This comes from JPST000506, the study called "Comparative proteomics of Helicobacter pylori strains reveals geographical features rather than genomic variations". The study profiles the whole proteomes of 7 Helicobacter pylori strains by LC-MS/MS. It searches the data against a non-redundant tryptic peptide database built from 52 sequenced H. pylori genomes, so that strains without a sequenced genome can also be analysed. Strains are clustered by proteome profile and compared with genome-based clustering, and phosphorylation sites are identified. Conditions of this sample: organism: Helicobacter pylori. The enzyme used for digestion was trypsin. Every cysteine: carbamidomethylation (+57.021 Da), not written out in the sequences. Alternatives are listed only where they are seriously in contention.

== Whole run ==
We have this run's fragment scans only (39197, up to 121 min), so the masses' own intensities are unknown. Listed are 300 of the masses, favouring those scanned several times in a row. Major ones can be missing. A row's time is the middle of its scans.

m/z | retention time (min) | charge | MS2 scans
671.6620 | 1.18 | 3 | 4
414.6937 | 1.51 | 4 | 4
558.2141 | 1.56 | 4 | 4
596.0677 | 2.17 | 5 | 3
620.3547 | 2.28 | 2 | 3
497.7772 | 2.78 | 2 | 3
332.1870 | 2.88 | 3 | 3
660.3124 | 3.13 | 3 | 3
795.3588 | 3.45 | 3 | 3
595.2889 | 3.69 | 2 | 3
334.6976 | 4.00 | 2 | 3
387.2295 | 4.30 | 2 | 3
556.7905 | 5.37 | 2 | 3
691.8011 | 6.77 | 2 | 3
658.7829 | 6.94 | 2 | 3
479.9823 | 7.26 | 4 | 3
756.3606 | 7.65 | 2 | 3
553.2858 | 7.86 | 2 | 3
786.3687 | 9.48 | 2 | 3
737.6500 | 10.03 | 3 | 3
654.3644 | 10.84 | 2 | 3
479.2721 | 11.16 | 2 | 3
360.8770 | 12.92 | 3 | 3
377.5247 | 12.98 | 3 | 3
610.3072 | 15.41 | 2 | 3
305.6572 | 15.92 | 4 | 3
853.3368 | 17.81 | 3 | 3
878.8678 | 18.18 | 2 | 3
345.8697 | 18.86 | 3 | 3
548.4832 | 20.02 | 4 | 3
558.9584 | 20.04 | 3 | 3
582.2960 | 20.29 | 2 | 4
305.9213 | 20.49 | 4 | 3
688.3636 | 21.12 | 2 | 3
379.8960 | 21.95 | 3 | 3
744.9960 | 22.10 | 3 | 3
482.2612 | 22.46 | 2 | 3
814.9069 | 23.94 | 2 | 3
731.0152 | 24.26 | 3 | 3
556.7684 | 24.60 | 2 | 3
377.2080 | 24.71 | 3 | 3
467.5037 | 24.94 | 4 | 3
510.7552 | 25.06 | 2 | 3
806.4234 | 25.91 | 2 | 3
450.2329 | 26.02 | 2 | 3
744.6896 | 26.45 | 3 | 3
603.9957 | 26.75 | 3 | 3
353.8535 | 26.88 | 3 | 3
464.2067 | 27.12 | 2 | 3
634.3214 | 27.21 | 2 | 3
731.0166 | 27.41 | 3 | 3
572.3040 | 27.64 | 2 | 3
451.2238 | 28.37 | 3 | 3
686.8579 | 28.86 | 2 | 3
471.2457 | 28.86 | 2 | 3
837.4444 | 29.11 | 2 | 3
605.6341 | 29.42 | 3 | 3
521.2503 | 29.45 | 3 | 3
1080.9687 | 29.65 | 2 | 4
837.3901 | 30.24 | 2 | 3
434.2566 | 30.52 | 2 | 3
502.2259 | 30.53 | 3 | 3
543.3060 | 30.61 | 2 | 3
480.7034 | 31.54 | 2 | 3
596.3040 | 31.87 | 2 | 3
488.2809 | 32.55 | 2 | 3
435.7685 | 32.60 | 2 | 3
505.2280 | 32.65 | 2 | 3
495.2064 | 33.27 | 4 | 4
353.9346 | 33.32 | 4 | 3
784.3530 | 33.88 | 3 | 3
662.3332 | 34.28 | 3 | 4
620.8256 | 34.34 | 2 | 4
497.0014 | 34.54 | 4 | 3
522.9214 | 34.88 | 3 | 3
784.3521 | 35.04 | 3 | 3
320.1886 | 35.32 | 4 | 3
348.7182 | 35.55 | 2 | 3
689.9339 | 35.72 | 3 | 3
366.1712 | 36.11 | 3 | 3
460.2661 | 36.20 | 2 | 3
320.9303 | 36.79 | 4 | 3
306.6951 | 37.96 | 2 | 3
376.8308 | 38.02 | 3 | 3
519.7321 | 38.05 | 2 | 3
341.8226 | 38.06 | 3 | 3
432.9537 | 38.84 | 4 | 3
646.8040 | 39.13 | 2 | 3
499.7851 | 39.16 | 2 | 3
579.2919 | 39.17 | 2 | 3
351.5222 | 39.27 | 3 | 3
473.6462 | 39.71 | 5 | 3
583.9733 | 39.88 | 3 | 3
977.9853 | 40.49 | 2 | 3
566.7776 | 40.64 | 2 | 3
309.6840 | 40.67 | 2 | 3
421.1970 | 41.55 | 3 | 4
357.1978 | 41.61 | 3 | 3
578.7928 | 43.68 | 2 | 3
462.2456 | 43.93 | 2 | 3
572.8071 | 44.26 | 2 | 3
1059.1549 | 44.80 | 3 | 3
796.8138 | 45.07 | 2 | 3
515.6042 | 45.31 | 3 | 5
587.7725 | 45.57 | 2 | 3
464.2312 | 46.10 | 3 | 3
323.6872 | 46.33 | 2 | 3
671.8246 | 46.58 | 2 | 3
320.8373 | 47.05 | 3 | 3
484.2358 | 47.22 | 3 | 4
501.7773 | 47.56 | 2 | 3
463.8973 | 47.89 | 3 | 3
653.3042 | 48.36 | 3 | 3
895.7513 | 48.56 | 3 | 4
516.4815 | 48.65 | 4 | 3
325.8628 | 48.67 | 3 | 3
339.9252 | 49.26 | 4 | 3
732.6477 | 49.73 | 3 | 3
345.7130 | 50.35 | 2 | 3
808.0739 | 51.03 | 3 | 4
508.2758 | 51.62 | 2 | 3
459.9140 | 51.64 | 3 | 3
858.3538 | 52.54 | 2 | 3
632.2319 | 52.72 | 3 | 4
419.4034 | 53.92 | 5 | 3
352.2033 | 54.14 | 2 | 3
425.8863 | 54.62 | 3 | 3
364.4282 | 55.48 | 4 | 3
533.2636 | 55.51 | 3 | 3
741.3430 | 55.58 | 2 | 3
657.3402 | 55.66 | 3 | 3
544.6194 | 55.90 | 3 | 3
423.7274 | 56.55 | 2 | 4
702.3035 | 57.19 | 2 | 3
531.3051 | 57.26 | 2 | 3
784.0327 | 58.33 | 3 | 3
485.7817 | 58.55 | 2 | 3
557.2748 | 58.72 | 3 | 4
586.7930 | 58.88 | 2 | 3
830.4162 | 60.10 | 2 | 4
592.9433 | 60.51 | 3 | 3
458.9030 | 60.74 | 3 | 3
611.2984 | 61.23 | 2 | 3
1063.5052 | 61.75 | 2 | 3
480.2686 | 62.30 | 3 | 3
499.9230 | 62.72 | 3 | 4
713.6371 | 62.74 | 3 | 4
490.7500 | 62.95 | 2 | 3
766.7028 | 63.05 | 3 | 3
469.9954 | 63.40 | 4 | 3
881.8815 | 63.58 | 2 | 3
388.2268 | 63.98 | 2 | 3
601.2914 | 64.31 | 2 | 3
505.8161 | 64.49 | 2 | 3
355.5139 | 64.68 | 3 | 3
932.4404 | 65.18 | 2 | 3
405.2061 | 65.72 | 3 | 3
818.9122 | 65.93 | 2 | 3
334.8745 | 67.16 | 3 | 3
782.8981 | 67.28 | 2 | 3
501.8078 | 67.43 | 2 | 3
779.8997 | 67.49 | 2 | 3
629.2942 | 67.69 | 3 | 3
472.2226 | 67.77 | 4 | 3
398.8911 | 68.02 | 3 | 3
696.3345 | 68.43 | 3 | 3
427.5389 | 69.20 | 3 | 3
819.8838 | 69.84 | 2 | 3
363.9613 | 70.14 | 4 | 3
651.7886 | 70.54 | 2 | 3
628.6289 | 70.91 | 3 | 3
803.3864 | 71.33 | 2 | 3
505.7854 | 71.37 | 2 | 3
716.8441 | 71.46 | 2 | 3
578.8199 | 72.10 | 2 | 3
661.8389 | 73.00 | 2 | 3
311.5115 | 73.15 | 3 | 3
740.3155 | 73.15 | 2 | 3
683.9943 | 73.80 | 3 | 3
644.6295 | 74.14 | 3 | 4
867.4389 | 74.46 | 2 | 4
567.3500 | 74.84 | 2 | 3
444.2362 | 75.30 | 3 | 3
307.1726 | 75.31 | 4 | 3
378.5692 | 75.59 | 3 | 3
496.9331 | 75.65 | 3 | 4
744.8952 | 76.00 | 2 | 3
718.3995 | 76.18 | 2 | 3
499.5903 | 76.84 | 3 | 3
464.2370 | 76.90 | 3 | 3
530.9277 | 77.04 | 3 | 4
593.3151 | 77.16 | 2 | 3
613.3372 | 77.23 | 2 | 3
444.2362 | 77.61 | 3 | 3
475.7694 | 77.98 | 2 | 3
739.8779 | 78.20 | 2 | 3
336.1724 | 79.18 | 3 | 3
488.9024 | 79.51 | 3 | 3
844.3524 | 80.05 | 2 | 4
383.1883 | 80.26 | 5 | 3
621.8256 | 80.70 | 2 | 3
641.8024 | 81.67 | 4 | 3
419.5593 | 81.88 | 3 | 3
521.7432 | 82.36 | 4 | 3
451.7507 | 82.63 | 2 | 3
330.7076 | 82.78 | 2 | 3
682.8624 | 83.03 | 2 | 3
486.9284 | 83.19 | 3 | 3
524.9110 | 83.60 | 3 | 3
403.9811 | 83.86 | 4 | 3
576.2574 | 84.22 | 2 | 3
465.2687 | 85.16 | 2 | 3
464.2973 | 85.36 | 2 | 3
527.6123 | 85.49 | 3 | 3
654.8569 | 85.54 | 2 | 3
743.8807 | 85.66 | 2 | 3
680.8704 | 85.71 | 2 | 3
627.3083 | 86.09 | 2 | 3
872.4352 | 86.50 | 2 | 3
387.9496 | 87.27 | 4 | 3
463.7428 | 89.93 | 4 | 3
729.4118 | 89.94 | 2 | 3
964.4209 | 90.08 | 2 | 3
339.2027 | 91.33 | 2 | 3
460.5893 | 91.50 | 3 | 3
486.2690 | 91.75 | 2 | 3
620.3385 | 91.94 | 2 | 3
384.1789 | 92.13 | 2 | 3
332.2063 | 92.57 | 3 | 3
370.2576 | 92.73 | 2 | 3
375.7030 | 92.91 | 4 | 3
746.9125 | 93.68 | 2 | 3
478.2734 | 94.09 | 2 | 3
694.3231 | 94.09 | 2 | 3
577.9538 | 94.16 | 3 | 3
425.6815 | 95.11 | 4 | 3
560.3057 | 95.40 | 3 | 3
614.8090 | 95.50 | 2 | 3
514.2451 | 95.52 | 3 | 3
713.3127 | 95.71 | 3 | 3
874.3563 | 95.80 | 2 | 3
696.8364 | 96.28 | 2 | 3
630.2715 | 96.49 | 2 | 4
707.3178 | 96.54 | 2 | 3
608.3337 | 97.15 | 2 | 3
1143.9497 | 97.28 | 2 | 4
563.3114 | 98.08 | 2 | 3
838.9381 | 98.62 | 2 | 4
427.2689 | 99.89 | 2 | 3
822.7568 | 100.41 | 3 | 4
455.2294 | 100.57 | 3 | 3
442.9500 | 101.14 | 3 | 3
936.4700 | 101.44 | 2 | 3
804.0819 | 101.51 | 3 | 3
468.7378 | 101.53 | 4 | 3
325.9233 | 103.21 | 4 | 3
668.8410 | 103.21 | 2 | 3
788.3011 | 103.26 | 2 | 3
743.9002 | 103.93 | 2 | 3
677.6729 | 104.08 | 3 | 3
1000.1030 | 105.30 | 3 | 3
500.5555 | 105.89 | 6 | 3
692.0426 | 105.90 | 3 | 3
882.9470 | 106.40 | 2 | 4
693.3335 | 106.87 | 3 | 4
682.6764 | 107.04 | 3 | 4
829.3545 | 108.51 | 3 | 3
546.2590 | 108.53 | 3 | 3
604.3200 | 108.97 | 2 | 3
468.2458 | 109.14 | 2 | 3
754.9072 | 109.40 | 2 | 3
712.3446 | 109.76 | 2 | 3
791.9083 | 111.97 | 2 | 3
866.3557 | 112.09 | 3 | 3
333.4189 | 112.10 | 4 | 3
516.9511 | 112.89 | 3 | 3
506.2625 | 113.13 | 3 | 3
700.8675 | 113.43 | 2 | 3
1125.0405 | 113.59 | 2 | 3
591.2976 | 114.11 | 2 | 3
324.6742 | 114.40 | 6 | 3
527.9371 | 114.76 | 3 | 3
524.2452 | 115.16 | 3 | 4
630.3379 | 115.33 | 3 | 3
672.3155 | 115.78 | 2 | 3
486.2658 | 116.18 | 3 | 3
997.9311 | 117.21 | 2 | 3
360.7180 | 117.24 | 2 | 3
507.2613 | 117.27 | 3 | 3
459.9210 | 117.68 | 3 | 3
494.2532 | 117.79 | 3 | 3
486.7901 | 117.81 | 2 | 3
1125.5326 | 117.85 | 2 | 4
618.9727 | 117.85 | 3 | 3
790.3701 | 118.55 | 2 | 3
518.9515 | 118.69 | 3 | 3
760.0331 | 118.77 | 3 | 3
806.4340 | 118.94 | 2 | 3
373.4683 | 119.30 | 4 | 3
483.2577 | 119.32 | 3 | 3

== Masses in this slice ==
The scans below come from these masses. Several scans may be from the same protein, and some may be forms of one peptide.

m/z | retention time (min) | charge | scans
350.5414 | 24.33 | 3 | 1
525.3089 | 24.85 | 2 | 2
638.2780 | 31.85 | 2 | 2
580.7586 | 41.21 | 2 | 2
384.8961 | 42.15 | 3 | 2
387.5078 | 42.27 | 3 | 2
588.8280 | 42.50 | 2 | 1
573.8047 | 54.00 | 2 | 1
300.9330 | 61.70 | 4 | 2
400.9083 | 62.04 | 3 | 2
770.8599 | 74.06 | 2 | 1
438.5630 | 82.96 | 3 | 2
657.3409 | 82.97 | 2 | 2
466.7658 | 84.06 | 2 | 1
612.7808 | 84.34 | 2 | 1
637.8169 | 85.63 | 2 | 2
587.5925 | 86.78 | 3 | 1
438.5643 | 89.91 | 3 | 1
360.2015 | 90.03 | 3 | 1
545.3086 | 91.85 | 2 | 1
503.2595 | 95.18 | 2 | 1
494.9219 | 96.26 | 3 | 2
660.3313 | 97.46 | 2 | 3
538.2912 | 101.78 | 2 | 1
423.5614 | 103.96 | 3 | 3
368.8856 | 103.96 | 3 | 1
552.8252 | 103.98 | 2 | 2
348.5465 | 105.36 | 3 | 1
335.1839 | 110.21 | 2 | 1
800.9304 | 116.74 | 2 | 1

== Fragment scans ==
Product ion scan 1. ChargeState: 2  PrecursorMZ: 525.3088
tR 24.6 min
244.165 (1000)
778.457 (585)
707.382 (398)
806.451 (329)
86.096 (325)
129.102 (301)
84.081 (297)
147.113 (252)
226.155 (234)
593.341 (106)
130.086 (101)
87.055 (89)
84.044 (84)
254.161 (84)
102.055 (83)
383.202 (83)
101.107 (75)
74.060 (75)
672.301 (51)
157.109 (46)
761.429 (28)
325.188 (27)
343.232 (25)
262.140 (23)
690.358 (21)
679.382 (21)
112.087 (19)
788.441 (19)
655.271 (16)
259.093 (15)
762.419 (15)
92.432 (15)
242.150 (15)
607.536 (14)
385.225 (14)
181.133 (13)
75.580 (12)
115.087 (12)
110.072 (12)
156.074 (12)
Fragment annotation: y1 = 147.113, y2 = 244.165, y3 = 343.232, b2 = 254.161, b3 = 383.202, b5 = 593.341, b6 = 707.382, b7 = 806.451, y1-H2O = 129.102, y1-NH3 = 130.086, y2-H2O = 226.155, b6-NH3 = 690.358, b7-H2O = 788.441, a7 = 778.457, int PLN = 325.188, immonium E-H2O = 84.044, immonium K-NH3 = 84.081, immonium L/I = 86.096, immonium N = 87.055, immonium K = 101.107, immonium E = 102.055, immonium R-NH3 = 112.087
Suggested sequence: RPEPLNVPK
How sure: very high, 99%
Source protein: Proline--tRNA ligase (proS, P56124)

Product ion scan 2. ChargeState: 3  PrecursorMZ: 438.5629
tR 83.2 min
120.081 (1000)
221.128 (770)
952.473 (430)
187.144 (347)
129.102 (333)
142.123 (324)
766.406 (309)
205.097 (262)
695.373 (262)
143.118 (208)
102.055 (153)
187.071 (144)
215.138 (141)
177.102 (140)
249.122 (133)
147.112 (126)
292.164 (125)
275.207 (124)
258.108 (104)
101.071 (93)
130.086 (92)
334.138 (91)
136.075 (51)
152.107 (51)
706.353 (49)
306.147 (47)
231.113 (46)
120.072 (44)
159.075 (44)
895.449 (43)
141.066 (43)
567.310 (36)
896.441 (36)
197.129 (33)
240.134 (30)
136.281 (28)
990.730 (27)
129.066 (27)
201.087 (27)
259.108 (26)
Fragment annotation: y1 = 147.112, y2 = 275.207, y4 = 567.310, y6 = 695.373, y7 = 766.406, y8 = 895.449, y9 = 952.473, b2 = 215.138, y1-H2O = 129.102, y1-NH3 = 130.086, b2-H2O = 197.129, a2 = 187.144, int AG-CO = 101.071, int AG = 129.066, int GE-CO = 159.075, int FG-CO = 177.102, int GE = 187.071, int EA = 201.087, int FG = 205.097, int TF-CO = 221.128, int TF-H2O = 231.113, int TF = 249.122, int GEA = 258.108, int YK = 292.164, int TFG = 306.147, int FGE = 334.138, immonium E = 102.055, immonium F = 120.081, immonium Y = 136.075
Suggested sequence: ITFGEAGAEYKK
How sure: very high, 99%
Source protein: Ubiquinol-cytochrome c reductase iron-sulfur subunit (BIZ48_02200, A0A0L0PLF0)

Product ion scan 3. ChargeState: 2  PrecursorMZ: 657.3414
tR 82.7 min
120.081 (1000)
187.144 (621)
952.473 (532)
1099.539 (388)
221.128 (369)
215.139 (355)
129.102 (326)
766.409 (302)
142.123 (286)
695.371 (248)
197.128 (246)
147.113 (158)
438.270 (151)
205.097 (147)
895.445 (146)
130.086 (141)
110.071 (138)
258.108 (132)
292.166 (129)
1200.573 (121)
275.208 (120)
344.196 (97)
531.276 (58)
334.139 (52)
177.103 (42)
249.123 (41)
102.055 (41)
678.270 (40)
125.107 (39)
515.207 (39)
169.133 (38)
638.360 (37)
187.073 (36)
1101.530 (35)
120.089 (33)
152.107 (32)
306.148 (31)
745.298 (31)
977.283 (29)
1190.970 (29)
Same neutral mass as scan 2, at another charge. The peaks in common include scan 2's b2, y1, y2, y6, y7, y8 and y9.
Fragment annotation: y1 = 147.113, y2 = 275.208, y3 = 438.270, y6 = 695.371, y7 = 766.409, y8 = 895.445, y9 = 952.473, y10 = 1099.539, b2 = 215.139, y1-H2O = 129.102, y1-NH3 = 130.086, b2-H2O = 197.128, b3-H2O = 344.196, a2 = 187.144, int FG-CO = 177.103, int GE = 187.073, int FG = 205.097, int TF-CO = 221.128, int TF = 249.123, int GEA = 258.108, int YK = 292.166, int FGE = 334.139, immonium E = 102.055, immonium F = 120.081
Suggested sequence: ITFGEAGAEYKK
How sure: very high, 99%
Source protein: Ubiquinol-cytochrome c reductase iron-sulfur subunit (BIZ48_02200, A0A0L0PLF0)

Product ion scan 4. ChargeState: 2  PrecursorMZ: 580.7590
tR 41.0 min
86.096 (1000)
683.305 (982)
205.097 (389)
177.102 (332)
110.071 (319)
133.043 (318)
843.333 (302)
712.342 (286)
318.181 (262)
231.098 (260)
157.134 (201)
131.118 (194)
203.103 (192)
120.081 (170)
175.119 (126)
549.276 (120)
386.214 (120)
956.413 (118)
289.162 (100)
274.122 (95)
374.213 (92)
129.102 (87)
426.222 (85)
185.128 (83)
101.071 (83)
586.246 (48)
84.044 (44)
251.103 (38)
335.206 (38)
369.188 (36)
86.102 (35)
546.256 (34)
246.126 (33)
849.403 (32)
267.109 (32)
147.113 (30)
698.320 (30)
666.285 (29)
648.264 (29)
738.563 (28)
Fragment annotation: y1 = 175.119, y3 = 289.162, y4 = 426.222, y5 = 586.246, y6 = 683.305, y7 = 843.333, y8 = 956.413, b2 = 205.097, b3 = 318.181, a2 = 177.102, int LC-CO = 246.126, int LC = 274.122, immonium L/I = 86.096, immonium H = 110.071, immonium F = 120.081, immonium C(cam) = 133.043
Suggested sequence: GFLCPCHGGR
How sure: very high, 99%
Source protein: Ubiquinol-cytochrome c reductase iron-sulfur subunit (BIZ48_02200, A0A0L0PLF0)

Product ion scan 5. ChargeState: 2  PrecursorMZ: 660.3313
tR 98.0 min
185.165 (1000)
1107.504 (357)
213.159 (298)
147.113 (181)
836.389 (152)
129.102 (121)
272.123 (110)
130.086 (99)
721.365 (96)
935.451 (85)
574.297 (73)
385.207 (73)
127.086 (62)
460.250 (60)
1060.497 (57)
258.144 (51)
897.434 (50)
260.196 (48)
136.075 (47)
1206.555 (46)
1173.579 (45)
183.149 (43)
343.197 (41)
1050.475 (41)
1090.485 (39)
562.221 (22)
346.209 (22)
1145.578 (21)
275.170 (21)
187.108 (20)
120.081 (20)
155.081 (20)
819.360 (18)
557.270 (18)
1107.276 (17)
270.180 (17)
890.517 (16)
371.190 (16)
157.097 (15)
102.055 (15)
Fragment annotation: y1 = 147.113, y2 = 275.170, y3 = 346.209, y4 = 460.250, y5 = 574.297, y6 = 721.365, y7 = 836.389, y8 = 935.451, y9 = 1050.475, y10 = 1107.504, y11 = 1206.555, b2 = 213.159, b3 = 270.180, b4 = 385.207, y1-H2O = 129.102, y1-NH3 = 130.086, y2-NH3 = 258.144, y5-NH3 = 557.270, y7-NH3 = 819.360, y10-NH3 = 1090.485, a2 = 185.165, int VG = 157.097, int VGD = 272.123, int VGDV = 371.190, immonium F = 120.081
Suggested sequence: IVGDVDFNNAQK
How sure: very high, 99%
Source protein: Bifunctional protein FolD (folD, A0A4Y4UP56)

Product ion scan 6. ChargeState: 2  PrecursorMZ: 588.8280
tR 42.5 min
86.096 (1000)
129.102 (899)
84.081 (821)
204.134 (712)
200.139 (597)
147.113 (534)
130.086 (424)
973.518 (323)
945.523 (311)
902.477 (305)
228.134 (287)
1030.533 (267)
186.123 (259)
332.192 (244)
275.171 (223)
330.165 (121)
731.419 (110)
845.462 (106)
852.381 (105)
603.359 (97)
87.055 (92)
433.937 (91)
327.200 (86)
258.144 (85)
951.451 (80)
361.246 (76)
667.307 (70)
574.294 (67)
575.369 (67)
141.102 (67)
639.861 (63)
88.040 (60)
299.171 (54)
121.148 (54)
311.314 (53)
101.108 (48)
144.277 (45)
Fragment annotation: y1 = 147.113, y2 = 204.134, y3 = 275.171, y4 = 332.192, y7 = 574.294, b5 = 603.359, b7 = 731.419, b8 = 845.462, b9 = 902.477, b10 = 973.518, b11 = 1030.533, y1-H2O = 129.102, y1-NH3 = 130.086, y2-H2O = 186.123, y3-NH3 = 258.144, a5 = 575.369, a10 = 945.523, immonium K-NH3 = 84.081, immonium L/I = 86.096, immonium N = 87.055, immonium K = 101.108
Suggested sequence: RYGLIGANGAGK
How sure: very high, 99%
Source protein: Probable ATP-binding protein YbiT (B0X41_02660, A0AB36KGP9)
Another precursor seems to contribute: NLVGQDGYQGK, 2+, precursor 589.79. Ions: b2 = 228.134, b3 = 327.200, y6 = 667.307, y8 = 852.381, y9 = 951.451

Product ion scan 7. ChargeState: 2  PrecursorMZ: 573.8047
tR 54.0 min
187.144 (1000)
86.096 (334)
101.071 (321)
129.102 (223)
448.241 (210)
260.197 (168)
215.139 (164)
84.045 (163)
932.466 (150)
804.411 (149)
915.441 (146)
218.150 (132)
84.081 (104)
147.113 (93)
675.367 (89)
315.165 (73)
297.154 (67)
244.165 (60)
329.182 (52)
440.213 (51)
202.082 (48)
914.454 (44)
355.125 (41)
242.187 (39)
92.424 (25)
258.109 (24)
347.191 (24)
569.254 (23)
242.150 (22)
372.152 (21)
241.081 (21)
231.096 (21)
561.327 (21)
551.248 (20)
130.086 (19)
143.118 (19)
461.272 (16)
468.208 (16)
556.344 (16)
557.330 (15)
Fragment annotation: y1 = 147.113, y2 = 218.150, y3 = 347.191, y4 = 448.241, y5 = 561.327, y6 = 675.367, y7 = 804.411, y8 = 932.466, b2 = 215.139, y1-H2O = 129.102, y1-NH3 = 130.086, y3-H2O = 329.182, y8-H2O = 914.454, y8-NH3 = 915.441, b5-NH3 = 569.254, a2 = 187.144, int TE = 231.096, int LQ = 242.150, int QE = 258.109, int QEN = 372.152, immonium E-H2O = 84.045, immonium K-NH3 = 84.081, immonium L/I = 86.096, immonium Q = 101.071
Suggested sequence: TLQENITEAK
How sure: very high, 99%
Source protein: Bifunctional protein FolD (folD, A0A4Y4UP56)

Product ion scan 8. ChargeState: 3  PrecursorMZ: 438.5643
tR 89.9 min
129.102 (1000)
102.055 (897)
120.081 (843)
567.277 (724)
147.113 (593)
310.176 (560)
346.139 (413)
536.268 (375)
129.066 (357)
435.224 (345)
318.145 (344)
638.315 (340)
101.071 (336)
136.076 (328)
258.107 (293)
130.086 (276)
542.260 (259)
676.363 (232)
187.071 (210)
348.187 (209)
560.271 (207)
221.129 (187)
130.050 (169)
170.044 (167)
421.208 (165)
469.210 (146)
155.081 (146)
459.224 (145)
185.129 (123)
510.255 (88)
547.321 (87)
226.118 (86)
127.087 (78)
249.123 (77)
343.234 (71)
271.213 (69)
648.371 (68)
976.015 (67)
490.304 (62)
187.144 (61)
Fragment annotation: y1 = 147.113, y2 = 310.176, y4 = 510.255, y5 = 567.277, y6 = 638.315, b3 = 343.234, b4 = 490.304, b5 = 547.321, b6 = 676.363, y1-H2O = 129.102, y1-NH3 = 130.086, y3-H2O = 421.208, a6 = 648.371, int GEA = 258.107, immonium E = 102.055, immonium F = 120.081, immonium Y = 136.076
Suggested sequence: KITFGEAGAEYK
How sure: very high, 99%
Source protein: Ubiquinol-cytochrome c reductase iron-sulfur subunit (BIZ48_02200, A0A0L0PLF0)

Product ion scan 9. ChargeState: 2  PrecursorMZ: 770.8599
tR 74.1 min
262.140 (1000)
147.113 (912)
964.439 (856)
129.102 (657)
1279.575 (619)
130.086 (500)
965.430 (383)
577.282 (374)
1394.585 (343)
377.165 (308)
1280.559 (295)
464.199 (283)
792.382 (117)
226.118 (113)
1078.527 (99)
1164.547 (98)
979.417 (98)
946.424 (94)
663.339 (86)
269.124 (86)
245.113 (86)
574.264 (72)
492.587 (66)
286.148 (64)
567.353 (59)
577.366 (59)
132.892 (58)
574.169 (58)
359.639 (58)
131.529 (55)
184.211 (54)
Fragment annotation: y1 = 147.113, y2 = 262.140, y3 = 377.165, y4 = 464.199, y5 = 577.282, y9 = 979.417, b2 = 286.148, b5 = 663.339, b6 = 792.382, b8 = 964.439, b10 = 1164.547, b11 = 1279.575, b12 = 1394.585, y1-H2O = 129.102, y1-NH3 = 130.086, y2-NH3 = 245.113, b2-NH3 = 269.124, b8-H2O = 946.424, b10-NH3^2 = 574.264
Suggested sequence: ERLYTEGDLSDDK
How sure: very high, 99%
Source protein: Probable ATP-binding protein YbiT (B0X41_02660, A0AB36KGP9)

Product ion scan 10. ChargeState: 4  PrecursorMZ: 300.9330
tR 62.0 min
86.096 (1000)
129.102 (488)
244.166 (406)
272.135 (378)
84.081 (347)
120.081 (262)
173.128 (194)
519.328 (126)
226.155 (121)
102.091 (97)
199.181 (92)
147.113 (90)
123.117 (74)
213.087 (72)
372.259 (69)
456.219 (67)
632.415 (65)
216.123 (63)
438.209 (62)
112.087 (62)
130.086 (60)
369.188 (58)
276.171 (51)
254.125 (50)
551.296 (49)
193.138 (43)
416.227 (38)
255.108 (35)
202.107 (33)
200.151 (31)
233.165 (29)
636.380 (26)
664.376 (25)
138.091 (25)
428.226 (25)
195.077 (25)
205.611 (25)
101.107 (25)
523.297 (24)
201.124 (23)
Fragment annotation: y1 = 147.113, y2 = 244.166, y3 = 372.259, y4 = 519.328, y5 = 632.415, b2 = 272.135, b3 = 369.188, b4 = 456.219, y1-H2O = 129.102, y1-NH3 = 130.086, y2-H2O = 226.155, b2-H2O = 254.125, b2-NH3 = 255.108, b4-H2O = 438.209, b5-H2O = 551.296, b6-H2O = 664.376, a4 = 428.226, int SI-CO = 173.128, int SI = 201.124, int DP = 213.087, int FK = 276.171, immonium K-NH3 = 84.081, immonium L/I = 86.096, immonium K = 101.107, immonium R-NH3 = 112.087, immonium F = 120.081
Suggested sequence: RDPSIIFKPK
How sure: very high, 99%
Source protein: Probable ATP-binding protein YbiT (B0X41_02660, A0AB36KGP9)

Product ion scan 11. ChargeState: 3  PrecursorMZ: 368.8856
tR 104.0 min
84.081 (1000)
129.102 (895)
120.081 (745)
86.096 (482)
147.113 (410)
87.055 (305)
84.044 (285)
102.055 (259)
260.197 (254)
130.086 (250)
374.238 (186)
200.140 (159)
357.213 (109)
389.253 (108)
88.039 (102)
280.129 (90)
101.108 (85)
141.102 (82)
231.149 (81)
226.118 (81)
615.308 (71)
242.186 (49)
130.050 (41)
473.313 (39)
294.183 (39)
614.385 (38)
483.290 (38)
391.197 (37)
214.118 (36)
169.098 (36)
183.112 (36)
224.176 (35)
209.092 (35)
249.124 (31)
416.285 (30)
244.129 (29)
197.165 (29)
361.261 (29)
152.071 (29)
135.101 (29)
Fragment annotation: y1 = 147.113, y2 = 260.197, y3 = 374.238, y4 = 473.313, y5^2 = 294.183, b2 = 242.186, b3 = 389.253, y1-H2O = 129.102, y1-NH3 = 130.086, y3-NH3 = 357.213, b2-H2O = 224.176, b5-NH3 = 615.308, a1 = 101.108, a3 = 361.261, int NV = 214.118, immonium E-H2O = 84.044, immonium K-NH3 = 84.081, immonium L/I = 86.096, immonium N = 87.055, immonium E = 102.055, immonium F = 120.081
Suggested sequence: KLFENVNIK
How sure: very high, 99%
Source protein: Probable ATP-binding protein YbiT (B0X41_02660, A0AB36KGP9)

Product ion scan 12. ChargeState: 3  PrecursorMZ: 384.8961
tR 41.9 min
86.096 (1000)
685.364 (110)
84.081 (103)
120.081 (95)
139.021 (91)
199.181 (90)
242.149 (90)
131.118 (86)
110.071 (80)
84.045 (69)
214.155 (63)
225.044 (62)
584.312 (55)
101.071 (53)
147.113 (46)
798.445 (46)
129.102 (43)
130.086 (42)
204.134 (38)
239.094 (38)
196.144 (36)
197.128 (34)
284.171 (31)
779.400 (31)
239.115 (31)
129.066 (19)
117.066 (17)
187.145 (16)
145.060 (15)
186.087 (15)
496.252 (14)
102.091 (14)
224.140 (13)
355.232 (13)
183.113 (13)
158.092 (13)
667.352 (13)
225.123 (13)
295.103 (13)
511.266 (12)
Fragment annotation: y1 = 147.113, y2 = 284.171, y5 = 584.312, y6 = 685.364, y7 = 798.445, b2 = 242.149, b3 = 355.232, y1-H2O = 129.102, y1-NH3 = 130.086, y4-NH3 = 496.252, y6-H2O = 667.352, b2-H2O = 224.140, b2-NH3 = 225.123, a2 = 214.155, int TH = 239.115, immonium Q-NH3 = 84.045, immonium K-NH3 = 84.081, immonium L/I = 86.096, immonium Q = 101.071, immonium H = 110.071
Suggested sequence: IQIITAQTHK
How sure: high, 95%
Source protein: Bifunctional protein FolD (folD, A0A4Y4UP56)

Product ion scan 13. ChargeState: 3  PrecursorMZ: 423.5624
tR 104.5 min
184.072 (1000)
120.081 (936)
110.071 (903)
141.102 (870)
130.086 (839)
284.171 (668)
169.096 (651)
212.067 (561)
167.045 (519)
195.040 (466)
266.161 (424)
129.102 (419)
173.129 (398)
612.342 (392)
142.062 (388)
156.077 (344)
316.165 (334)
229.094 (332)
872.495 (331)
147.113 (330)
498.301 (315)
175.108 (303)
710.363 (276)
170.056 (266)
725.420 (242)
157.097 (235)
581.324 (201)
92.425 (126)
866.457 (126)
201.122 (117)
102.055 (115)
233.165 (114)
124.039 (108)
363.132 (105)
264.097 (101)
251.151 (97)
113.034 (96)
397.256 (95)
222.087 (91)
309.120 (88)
Fragment annotation: y1 = 147.113, y2 = 284.171, y3 = 397.256, y4 = 498.301, y5 = 612.342, y6 = 725.420, y7 = 872.495, b2 = 229.094, y1-H2O = 129.102, y1-NH3 = 130.086, y2-H2O = 266.161, b2-NH3 = 212.067, b3-NH3 = 309.120, int PA-CO = 141.102, int PA = 169.096, int IH = 251.151, int PAF = 316.165, immonium H = 110.071, immonium F = 120.081
Suggested sequence: NNPAFLNTIHK
How sure: very high, 99%
Source protein: a variant or close relative of 2,3-bisphosphoglycerate-independent phosphoglycerate mutase (gpmI, P56196)

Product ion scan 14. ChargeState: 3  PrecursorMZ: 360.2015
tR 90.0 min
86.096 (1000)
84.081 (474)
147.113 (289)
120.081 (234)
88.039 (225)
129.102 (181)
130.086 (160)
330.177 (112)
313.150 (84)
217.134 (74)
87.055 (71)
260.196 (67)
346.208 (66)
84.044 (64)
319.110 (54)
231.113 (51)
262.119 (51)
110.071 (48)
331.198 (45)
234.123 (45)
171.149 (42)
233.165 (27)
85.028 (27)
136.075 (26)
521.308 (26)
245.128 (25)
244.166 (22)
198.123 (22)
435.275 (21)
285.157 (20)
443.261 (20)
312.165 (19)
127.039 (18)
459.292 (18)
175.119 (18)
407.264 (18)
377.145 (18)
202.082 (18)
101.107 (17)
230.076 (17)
Fragment annotation: y1 = 147.113, y2 = 260.196, y3 = 407.264, y4 = 521.308, b3 = 330.177, b4 = 443.261, y1-H2O = 129.102, y1-NH3 = 130.086, b2-H2O = 198.123, b3-H2O = 312.165, b3-NH3 = 313.150, a1 = 101.107, int SN = 202.082, int DN = 230.076, int NF-CO = 234.123, int NF = 262.119, int DNF = 377.145, immonium K-NH3 = 84.081, immonium L/I = 86.096, immonium N = 87.055, immonium D = 88.039, immonium F = 120.081
Suggested sequence: KSNLDNFIK
How sure: very high, 99%
Source protein: Biopolymer transporter ExbD (F7218_03230, A0A0K9MPI7)

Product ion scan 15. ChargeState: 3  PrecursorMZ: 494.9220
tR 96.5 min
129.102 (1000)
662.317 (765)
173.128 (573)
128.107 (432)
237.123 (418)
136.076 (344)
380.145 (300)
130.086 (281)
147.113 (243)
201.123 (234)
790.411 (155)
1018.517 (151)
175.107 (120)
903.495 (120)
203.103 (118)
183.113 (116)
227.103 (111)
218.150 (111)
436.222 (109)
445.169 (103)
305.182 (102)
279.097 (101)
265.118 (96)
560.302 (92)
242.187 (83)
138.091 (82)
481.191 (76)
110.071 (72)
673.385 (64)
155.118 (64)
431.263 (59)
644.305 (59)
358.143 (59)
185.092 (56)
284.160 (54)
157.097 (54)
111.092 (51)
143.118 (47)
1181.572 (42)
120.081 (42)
Fragment annotation: y1 = 147.113, y2 = 218.150, y3 = 305.182, y4 = 436.222, y6 = 662.317, y7 = 790.411, y8 = 903.495, y9 = 1018.517, b2 = 201.123, y1-H2O = 129.102, y1-NH3 = 130.086, y6-H2O = 644.305, b2-H2O = 183.113, b3-H2O = 284.160, a2 = 173.128, int TT-CO = 175.107, int TT-H2O = 185.092, int TT = 203.103, int PE = 227.103, int TY-CO = 237.123, int LK = 242.187, int TY = 265.118, int YD = 279.097, int PEM = 358.143, int TYD = 380.145, int TTYD = 481.191, immonium Y = 136.076
Suggested sequence: VTTYDLKPEMSAK
How sure: very high, 99%
Source protein: 2,3-bisphosphoglycerate-independent phosphoglycerate mutase (gpmI, P56196)

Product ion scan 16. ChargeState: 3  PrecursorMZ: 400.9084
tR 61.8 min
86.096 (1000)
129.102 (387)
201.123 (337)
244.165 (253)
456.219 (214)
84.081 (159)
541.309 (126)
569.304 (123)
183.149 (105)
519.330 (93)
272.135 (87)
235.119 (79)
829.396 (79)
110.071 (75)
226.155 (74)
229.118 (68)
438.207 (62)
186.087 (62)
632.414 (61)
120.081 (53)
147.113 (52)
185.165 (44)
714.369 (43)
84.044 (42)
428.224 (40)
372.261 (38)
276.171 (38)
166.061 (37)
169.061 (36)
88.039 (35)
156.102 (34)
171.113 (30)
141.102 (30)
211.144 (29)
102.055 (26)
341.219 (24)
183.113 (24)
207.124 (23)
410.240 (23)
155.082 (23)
The same neutral mass as scan 10, at another charge and at about the same time. The peaks in common include scan 10's b2, b4, y1, y2, y3, y4 and y5.
Fragment annotation: y1 = 147.113, y2 = 244.165, y3 = 372.261, y4 = 519.330, y5 = 632.414, b2 = 272.135, b4 = 456.219, b5 = 569.304, y1-H2O = 129.102, y2-H2O = 226.155, b4-H2O = 438.207, a4 = 428.224, a5 = 541.309, int SI-H2O = 183.113, int SI = 201.123, int FK = 276.171, immonium K-NH3 = 84.081, immonium L/I = 86.096, immonium D = 88.039, immonium F = 120.081
Suggested sequence: RDPSIIFKPK
How sure: very high, 99%
Source protein: Probable ATP-binding protein YbiT (B0X41_02660, A0AB36KGP9)

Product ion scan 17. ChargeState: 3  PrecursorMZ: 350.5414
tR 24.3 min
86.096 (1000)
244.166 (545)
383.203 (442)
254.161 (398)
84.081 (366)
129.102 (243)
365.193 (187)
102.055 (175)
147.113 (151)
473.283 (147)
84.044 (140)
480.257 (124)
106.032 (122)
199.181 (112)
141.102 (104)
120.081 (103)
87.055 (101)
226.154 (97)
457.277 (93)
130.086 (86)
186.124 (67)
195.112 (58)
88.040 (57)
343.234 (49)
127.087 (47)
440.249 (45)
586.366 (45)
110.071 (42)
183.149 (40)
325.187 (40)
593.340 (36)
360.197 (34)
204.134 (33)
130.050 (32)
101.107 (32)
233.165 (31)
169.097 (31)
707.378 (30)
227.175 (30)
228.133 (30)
The same neutral mass as scan 1, in a different charge state and at about the same time. The peaks in common include that scan's b2, b3, b5, b6, y1, y2 and y3.
Fragment annotation: y1 = 147.113, y2 = 244.166, y3 = 343.234, y4 = 457.277, b2 = 254.161, b3 = 383.203, b4 = 480.257, b5 = 593.340, b6 = 707.378, y1-H2O = 129.102, y1-NH3 = 130.086, y2-H2O = 226.154, y4-NH3 = 440.249, b3-H2O = 365.193, int LN = 228.133, int PLN = 325.187, immonium E-H2O = 84.044, immonium K-NH3 = 84.081, immonium L/I = 86.096, immonium N = 87.055, immonium K = 101.107, immonium E = 102.055
Suggested sequence: RPEPLNVPK
How sure: very high, 99%
Source protein: Proline--tRNA ligase (proS, P56124)

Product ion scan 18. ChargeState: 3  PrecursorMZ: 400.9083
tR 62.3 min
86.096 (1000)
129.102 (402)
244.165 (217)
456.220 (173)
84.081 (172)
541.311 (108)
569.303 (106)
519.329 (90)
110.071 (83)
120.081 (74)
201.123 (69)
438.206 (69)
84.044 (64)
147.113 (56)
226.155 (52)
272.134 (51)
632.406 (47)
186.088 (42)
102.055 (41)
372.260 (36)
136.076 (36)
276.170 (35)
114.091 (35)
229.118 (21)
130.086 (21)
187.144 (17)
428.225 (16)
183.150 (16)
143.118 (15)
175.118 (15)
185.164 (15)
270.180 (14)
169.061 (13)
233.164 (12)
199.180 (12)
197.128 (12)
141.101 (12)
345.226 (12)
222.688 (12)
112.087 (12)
Same neutral mass as scan 10, in a different charge state and at about the same time. Recurring here: that scan's b2, b4, y1, y2, y3 and y4.
Fragment annotation: y1 = 147.113, y2 = 244.165, y3 = 372.260, y4 = 519.329, b2 = 272.134, b4 = 456.220, b5 = 569.303, y1-H2O = 129.102, y1-NH3 = 130.086, y2-H2O = 226.155, b4-H2O = 438.206, a4 = 428.225, a5 = 541.311, int SI = 201.123, int FK = 276.170, immonium K-NH3 = 84.081, immonium L/I = 86.096, immonium R-NH3 = 112.087, immonium F = 120.081
Suggested sequence: RDPSIIFKPK
How sure: very high, 99%
Source protein: Probable ATP-binding protein YbiT (B0X41_02660, A0AB36KGP9)

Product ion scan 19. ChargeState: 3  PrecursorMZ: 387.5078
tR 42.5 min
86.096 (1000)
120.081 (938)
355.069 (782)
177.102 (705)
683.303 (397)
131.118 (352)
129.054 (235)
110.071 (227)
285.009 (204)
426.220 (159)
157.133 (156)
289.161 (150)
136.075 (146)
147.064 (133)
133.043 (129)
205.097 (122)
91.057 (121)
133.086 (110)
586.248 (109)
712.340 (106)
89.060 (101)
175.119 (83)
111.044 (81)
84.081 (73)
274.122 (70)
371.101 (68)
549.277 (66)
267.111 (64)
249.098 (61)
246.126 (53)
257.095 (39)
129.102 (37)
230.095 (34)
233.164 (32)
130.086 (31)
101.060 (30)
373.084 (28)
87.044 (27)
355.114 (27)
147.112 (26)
Same neutral mass as scan 4, at another charge, but 2 min later. Shared peaks include that scan's b2, y1, y3, y4, y5 and y6.
Fragment annotation: y1 = 175.119, y3 = 289.161, y4 = 426.220, y5 = 586.248, y6 = 683.303, b2 = 205.097, a2 = 177.102, int LC-CO = 246.126, int LC = 274.122, immonium L/I = 86.096, immonium H = 110.071, immonium F = 120.081, immonium C(cam) = 133.043
Suggested sequence: GFLCPCHGGR
How sure: very high, 99%
Source protein: Ubiquinol-cytochrome c reductase iron-sulfur subunit (BIZ48_02200, A0A0L0PLF0)

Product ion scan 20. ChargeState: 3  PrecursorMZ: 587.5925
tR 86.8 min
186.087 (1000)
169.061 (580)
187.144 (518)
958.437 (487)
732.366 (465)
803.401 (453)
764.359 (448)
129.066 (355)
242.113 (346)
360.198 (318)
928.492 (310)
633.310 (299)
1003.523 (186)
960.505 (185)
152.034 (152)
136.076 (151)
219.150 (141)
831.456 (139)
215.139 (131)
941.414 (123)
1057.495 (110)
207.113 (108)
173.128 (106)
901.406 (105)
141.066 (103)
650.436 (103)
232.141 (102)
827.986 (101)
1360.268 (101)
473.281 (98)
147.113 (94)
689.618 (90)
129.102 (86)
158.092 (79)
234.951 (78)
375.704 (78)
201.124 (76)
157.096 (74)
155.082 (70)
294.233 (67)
Fragment annotation: y2 = 232.141, y4 = 360.198, y5 = 473.281, y6 = 633.310, y7 = 764.359, y8 = 901.406, y9 = 958.437, y10 = 1057.495, b2 = 186.087, y9-NH3 = 941.414, b2-NH3 = 169.061, a2 = 158.092, int GA = 129.066, int VG-CO = 129.102, int VG = 157.096
Suggested sequence: GQMGNSEVGHMCIGAGR
How sure: very high, 99%
Source protein: 2,3-bisphosphoglycerate-independent phosphoglycerate mutase (gpmI, P56196)

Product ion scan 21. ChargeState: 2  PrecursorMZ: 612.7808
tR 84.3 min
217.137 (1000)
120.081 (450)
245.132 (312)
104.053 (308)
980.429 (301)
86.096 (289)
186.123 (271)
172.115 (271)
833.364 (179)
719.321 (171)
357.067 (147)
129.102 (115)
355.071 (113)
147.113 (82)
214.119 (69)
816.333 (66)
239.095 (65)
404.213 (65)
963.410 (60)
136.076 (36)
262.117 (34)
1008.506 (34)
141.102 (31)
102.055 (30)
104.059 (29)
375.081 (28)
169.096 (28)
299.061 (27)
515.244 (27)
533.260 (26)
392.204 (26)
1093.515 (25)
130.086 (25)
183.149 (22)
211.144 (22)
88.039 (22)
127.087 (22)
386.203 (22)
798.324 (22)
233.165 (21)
Fragment annotation: y1 = 147.113, y3 = 404.213, y4 = 533.260, y6 = 719.321, y7 = 833.364, y8 = 980.429, y9 = 1093.515, b2 = 245.132, b3 = 392.204, y1-H2O = 129.102, y1-NH3 = 130.086, y3-H2O = 386.203, y4-H2O = 515.244, y7-NH3 = 816.333, y8-NH3 = 963.410, a2 = 217.137, int FN = 262.117, immonium L/I = 86.096, immonium E = 102.055, immonium M = 104.053, immonium F = 120.081
Suggested sequence: MLFNGEEQEK
How sure: very high, 99%
Source protein: Probable ATP-binding protein YbiT (B0X41_02660, A0AB36KGP9)

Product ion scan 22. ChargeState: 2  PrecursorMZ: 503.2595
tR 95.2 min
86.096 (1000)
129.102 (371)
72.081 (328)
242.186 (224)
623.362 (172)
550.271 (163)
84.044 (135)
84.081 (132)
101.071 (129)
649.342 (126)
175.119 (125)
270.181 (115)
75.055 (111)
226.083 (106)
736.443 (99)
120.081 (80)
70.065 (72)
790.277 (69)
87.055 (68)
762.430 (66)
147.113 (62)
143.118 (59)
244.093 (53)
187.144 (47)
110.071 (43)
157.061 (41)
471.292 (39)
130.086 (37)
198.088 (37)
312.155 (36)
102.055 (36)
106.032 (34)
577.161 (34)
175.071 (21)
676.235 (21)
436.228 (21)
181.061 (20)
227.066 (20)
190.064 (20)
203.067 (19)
Fragment annotation: y1 = 175.119, y3 = 436.228, y4 = 550.271, y5 = 649.342, y6 = 762.430, b2 = 244.093, b2-H2O = 226.083, b2-NH3 = 227.066, a1 = 101.071, immonium V = 72.081, immonium Q-NH3 = 84.044, immonium L/I = 86.096, immonium N = 87.055, immonium F = 120.081
Suggested sequence: QDIVNNFR
How sure: very high, 99%
Source protein: Outer membrane protein (HK440_04060, A0AAE7AR21)

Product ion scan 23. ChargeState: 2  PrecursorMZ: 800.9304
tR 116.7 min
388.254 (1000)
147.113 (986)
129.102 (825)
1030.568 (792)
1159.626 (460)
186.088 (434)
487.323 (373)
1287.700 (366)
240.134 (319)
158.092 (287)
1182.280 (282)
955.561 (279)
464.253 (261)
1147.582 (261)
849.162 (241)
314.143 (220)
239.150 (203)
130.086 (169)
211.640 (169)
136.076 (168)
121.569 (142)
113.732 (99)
Fragment annotation: y1 = 147.113, y4 = 388.254, y5 = 487.323, y10 = 1030.568, y11 = 1159.626, y12 = 1287.700, b2 = 186.088, b3 = 314.143, y1-H2O = 129.102, y1-NH3 = 130.086, a2 = 158.092
Suggested sequence: NAQKEESDVLVGAIK
How sure: very high, 99%
Source protein: Glutamyl-tRNA reductase (hemA, A0AAD1DCE6)

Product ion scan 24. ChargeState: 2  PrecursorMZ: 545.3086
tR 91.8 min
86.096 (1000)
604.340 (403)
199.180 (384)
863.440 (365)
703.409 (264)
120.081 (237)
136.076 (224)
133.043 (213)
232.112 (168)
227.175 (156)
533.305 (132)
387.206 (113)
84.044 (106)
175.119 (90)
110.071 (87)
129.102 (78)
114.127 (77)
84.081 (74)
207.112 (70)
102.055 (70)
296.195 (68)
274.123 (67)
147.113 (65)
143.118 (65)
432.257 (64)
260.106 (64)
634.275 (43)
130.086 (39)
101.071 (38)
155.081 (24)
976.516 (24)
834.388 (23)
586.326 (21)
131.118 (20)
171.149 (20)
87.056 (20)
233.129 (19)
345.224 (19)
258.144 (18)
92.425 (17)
Fragment annotation: y1 = 175.119, y3 = 345.224, y4 = 432.257, y5 = 533.305, y6 = 604.340, y7 = 703.409, y8 = 863.440, y9 = 976.516, b2 = 227.175, b3 = 387.206, y6-H2O = 586.326, a2 = 199.180, int CV-CO = 232.112, int SAV = 258.144, int CV = 260.106, int LC = 274.123, immonium L/I = 86.096, immonium C(cam) = 133.043
Suggested sequence: ILCVATSAVR
How sure: very high, 99%
Source protein: Guanosine polyphosphate pyrophosphohydrolase (AM496_00540, A0ABD4B7M0)

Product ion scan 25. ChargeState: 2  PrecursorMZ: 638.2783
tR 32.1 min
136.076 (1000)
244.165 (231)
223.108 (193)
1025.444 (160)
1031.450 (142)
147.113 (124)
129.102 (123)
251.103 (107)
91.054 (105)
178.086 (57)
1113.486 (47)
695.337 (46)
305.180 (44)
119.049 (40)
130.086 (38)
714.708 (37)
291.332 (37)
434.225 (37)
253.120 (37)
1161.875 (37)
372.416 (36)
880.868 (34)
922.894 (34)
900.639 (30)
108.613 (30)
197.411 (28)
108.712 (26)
Fragment annotation: y1 = 147.113, y3 = 305.180, y4 = 434.225, y6 = 695.337, y9 = 1025.444, b2 = 251.103, y1-H2O = 129.102, y1-NH3 = 130.086, a2 = 223.108, immonium Y = 136.076
Suggested sequence: YSDTNNFESAK
How sure: high, 95%
Source protein: Outer membrane protein (HK440_04060, A0AAE7AR21)

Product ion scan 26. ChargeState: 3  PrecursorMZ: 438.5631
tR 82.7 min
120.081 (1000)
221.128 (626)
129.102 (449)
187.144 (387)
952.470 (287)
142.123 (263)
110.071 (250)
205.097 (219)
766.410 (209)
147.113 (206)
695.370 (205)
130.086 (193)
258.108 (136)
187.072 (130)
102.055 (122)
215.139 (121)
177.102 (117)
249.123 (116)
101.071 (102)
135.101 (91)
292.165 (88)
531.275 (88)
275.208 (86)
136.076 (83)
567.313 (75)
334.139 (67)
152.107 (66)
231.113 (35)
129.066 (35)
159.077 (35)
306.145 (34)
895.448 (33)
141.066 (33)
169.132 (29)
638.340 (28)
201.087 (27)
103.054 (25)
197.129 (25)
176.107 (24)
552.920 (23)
Same precursor as scan 2. Recurring here: scan 2's b2, y1, y2, y4, y6, y7, y8 and y9.
Fragment annotation: y1 = 147.113, y2 = 275.208, y4 = 567.313, y6 = 695.370, y7 = 766.410, y8 = 895.448, y9 = 952.470, b2 = 215.139, y1-H2O = 129.102, y1-NH3 = 130.086, b2-H2O = 197.129, a2 = 187.144, int AG-CO = 101.071, int AG = 129.066, int GE-CO = 159.077, int FG-CO = 177.102, int GE = 187.072, int EA = 201.087, int FG = 205.097, int TF-CO = 221.128, int TF-H2O = 231.113, int TF = 249.123, int GEA = 258.108, int YK = 292.165, int TFG = 306.145, int FGE = 334.139, immonium E = 102.055, immonium F = 120.081, immonium Y = 136.076
Suggested sequence: ITFGEAGAEYKK
How sure: very high, 99%
Source protein: Ubiquinol-cytochrome c reductase iron-sulfur subunit (BIZ48_02200, A0A0L0PLF0)

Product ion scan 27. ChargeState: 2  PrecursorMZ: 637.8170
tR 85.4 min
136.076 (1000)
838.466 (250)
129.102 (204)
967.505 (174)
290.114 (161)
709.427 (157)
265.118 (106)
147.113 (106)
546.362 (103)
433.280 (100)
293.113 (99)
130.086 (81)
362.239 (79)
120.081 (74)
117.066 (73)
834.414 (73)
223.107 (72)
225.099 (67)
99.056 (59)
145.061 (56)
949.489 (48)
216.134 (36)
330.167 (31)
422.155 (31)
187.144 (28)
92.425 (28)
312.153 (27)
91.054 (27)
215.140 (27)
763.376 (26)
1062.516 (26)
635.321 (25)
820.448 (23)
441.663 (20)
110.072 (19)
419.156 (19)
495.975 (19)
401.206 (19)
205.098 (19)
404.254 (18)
Fragment annotation: y1 = 147.113, y3 = 362.239, y4 = 433.280, y5 = 546.362, y6 = 709.427, y7 = 838.466, y8 = 967.505, b2 = 145.061, y1-H2O = 129.102, y1-NH3 = 130.086, y7-H2O = 820.448, y8-H2O = 949.489, b3-H2O = 290.114, b4-H2O = 419.156, a2 = 117.066, int SK = 216.134, int YE-CO = 265.118, int YE = 293.113, int YEE = 422.155, immonium Y = 136.076
Suggested sequence: GSYEEYLASKK
How sure: very high, 99%
Source protein: Probable ATP-binding protein YbiT (B0X41_02660, A0AB36KGP9)

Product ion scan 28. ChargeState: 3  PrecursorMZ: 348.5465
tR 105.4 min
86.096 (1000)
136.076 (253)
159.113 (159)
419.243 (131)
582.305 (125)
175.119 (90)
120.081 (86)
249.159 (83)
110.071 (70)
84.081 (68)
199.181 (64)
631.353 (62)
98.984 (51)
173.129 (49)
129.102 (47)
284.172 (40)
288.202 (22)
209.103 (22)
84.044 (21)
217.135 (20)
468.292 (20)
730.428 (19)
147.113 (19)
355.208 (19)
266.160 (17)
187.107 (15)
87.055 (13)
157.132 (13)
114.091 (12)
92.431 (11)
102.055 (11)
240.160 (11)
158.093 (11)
Fragment annotation: y1 = 147.113, y2 = 284.172, y3 = 355.208, y4 = 468.292, y5 = 631.353, y6 = 730.428, y1-H2O = 129.102, y2-H2O = 266.160, a2 = 199.181, int SV-CO = 159.113, int SV = 187.107, int AH = 209.103, immonium K-NH3 = 84.081, immonium L/I = 86.096, immonium H = 110.071, immonium Y = 136.076
Suggested sequence: ILSVYLAHK
How sure: very high, 99%
Source protein: Guanosine polyphosphate pyrophosphohydrolase (AM496_00540, A0ABD4B7M0)

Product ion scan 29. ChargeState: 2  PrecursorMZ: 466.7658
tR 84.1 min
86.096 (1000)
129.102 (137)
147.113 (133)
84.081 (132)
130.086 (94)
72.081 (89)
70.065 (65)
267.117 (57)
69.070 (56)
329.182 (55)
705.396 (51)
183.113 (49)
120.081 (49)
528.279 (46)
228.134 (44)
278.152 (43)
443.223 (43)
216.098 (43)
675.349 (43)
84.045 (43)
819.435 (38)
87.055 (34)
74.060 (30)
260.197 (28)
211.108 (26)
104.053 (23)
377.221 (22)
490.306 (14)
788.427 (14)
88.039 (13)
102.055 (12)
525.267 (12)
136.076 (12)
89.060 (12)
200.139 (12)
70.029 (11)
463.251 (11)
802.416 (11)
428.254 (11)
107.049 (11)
Fragment annotation: y1 = 147.113, y2 = 278.152, y3 = 377.221, y4 = 490.306, y6 = 705.396, y7 = 819.435, b2 = 228.134, b3 = 329.182, b4 = 443.223, y1-H2O = 129.102, y1-NH3 = 130.086, y7-NH3 = 802.416, b2-NH3 = 211.108, a2 = 200.139, int NT = 216.098, int TNLV = 428.254, immonium V = 72.081, immonium T = 74.060, immonium K-NH3 = 84.081, immonium L/I = 86.096, immonium N = 87.055, immonium M = 104.053
Suggested sequence: INTNLVMK
How sure: very high, 99%
Source protein: Outer membrane protein (HK440_04060, A0AAE7AR21)

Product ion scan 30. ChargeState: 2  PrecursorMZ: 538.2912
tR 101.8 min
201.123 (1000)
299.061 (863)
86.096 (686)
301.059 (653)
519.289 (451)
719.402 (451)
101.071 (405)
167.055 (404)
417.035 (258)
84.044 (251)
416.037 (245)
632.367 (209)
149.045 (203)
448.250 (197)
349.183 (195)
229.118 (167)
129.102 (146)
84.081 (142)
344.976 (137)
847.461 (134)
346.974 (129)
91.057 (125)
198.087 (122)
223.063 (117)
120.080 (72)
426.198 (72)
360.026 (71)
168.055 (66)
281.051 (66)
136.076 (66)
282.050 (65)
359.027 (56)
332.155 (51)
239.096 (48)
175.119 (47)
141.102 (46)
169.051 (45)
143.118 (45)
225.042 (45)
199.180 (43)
Fragment annotation: y1 = 175.119, y3 = 349.183, y4 = 448.250, y5 = 519.289, y6 = 632.367, y7 = 719.402, y8 = 847.461, b2 = 229.118, y3-NH3 = 332.155, b4-H2O = 426.198, a2 = 201.123, immonium Q-NH3 = 84.044, immonium L/I = 86.096, immonium Q = 101.071
Suggested sequence: DIQSLAVSSR
How sure: very high, 99%
Source protein: Probable ATP-binding protein YbiT (B0X41_02660, A0AB36KGP9)

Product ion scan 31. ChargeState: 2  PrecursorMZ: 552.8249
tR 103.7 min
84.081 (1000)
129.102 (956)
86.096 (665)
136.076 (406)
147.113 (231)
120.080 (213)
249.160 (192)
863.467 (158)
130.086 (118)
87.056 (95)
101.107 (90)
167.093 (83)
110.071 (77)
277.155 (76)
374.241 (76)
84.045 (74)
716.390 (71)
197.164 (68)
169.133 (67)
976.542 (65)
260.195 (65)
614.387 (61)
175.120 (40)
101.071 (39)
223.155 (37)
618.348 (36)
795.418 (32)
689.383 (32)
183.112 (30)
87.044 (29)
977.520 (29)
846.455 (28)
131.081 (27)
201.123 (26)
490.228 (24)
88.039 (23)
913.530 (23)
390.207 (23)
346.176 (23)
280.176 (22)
The same neutral mass as scan 11, at another charge and at about the same time. Shared peaks include that scan's y1, y2 and y3.
Fragment annotation: y1 = 147.113, y2 = 260.195, y3 = 374.241, y6 = 716.390, y7 = 863.467, y8 = 976.542, y1-H2O = 129.102, y1-NH3 = 130.086, a1 = 101.107, int FENV = 490.228, immonium E-H2O = 84.045, immonium K-NH3 = 84.081, immonium L/I = 86.096, immonium N = 87.056, immonium F = 120.080
Suggested sequence: KLFENVNIK
How sure: very high, 99%
Source protein: Probable ATP-binding protein YbiT (B0X41_02660, A0AB36KGP9)

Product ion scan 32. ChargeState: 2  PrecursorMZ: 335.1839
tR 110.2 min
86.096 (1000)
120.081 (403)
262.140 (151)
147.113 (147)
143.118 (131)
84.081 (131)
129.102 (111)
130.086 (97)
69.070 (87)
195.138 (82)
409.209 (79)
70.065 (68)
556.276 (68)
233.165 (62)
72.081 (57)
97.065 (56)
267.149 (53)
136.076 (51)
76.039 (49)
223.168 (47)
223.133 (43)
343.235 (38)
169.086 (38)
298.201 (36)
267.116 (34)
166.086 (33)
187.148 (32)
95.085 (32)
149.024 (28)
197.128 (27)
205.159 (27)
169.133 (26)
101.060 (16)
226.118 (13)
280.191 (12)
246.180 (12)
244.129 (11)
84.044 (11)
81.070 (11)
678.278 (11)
Fragment annotation: no ion series assigned
Suggested sequence: unidentified

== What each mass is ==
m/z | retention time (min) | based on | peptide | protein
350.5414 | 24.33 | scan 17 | RPEPLNVPK | proS
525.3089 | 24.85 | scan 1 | RPEPLNVPK | proS
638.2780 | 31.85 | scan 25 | YSDTNNFESAK | Outer membrane protein (A0AAE7AR21)
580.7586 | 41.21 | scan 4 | GFLCPCHGGR | Ubiquinol-cytochrome c reductase iron-sulfur subunit (A0A0L0PLF0)
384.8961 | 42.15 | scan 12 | IQIITAQTHK | folD
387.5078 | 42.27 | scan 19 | GFLCPCHGGR | Ubiquinol-cytochrome c reductase iron-sulfur subunit (A0A0L0PLF0)
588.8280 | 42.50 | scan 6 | RYGLIGANGAGK | Probable ATP-binding protein YbiT (A0AB36KGP9)
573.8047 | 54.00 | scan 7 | TLQENITEAK | folD
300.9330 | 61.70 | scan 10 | RDPSIIFKPK | Probable ATP-binding protein YbiT (A0AB36KGP9)
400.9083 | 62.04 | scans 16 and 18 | RDPSIIFKPK | Probable ATP-binding protein YbiT (A0AB36KGP9)
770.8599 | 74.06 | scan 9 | ERLYTEGDLSDDK | Probable ATP-binding protein YbiT (A0AB36KGP9)
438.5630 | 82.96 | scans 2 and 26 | ITFGEAGAEYKK | Ubiquinol-cytochrome c reductase iron-sulfur subunit (A0A0L0PLF0)
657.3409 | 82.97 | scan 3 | ITFGEAGAEYKK | Ubiquinol-cytochrome c reductase iron-sulfur subunit (A0A0L0PLF0)
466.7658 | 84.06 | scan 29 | INTNLVMK | Outer membrane protein (A0AAE7AR21)
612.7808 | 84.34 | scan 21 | MLFNGEEQEK | Probable ATP-binding protein YbiT (A0AB36KGP9)
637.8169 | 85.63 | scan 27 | GSYEEYLASKK | Probable ATP-binding protein YbiT (A0AB36KGP9)
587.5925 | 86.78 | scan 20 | GQMGNSEVGHMCIGAGR | gpmI
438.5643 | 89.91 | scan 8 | KITFGEAGAEYK | Ubiquinol-cytochrome c reductase iron-sulfur subunit (A0A0L0PLF0)
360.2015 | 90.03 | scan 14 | KSNLDNFIK | Biopolymer transporter ExbD (A0A0K9MPI7)
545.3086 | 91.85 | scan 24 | ILCVATSAVR | Guanosine polyphosphate pyrophosphohydrolase (A0ABD4B7M0)
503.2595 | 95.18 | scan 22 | QDIVNNFR | Outer membrane protein (A0AAE7AR21)
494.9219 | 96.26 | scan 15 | VTTYDLKPEMSAK | gpmI
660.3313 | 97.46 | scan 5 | IVGDVDFNNAQK | folD
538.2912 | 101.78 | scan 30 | DIQSLAVSSR | Probable ATP-binding protein YbiT (A0AB36KGP9)
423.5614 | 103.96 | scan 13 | NNPAFLNTIHK | a variant or close relative of gpmI
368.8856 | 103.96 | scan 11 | KLFENVNIK | Probable ATP-binding protein YbiT (A0AB36KGP9)
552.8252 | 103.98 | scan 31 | KLFENVNIK | Probable ATP-binding protein YbiT (A0AB36KGP9)
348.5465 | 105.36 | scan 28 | ILSVYLAHK | Guanosine polyphosphate pyrophosphohydrolase (A0ABD4B7M0)
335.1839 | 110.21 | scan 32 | no label | -
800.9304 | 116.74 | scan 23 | NAQKEESDVLVGAIK | hemA

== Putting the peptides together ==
- Scans 2, 3, 4, 8, 19 and 26: 3 peptides of Ubiquinol-cytochrome c reductase iron-sulfur subunit (BIZ48_02200, A0A0L0PLF0). These scans cover residues 113-122 and 150-162 of its 167 residues.
- Scans 5, 7 and 12: 3 peptides of Bifunctional protein FolD (folD, A0A4Y4UP56). These scans cover residues 28-37, 74-83 and 245-256 of its 292 residues.
- Scans 6, 9, 10, 11, 16, 18, 21, 27, 30 and 31: 7 peptides of Probable ATP-binding protein YbiT (B0X41_02660, A0AB36KGP9). These scans cover residues 15-23, 29-40, 100-112, 295-314, 426-435 and 523-533 of its 533 residues.
- Scans 13, 15 and 20: 3 peptides of 2,3-bisphosphoglycerate-independent phosphoglycerate mutase (gpmI, P56196) or of its close relatives.
- Scans 22, 25 and 29: 3 peptides of Outer membrane protein (HK440_04060, A0AAE7AR21). These scans cover residues 214-232 and 312-319 of its 698 residues.
- Scans 24 and 28: 2 peptides of Guanosine polyphosphate pyrophosphohydrolase (AM496_00540, A0ABD4B7M0). These scans cover residues 78-87 and 365-373 of its 484 residues.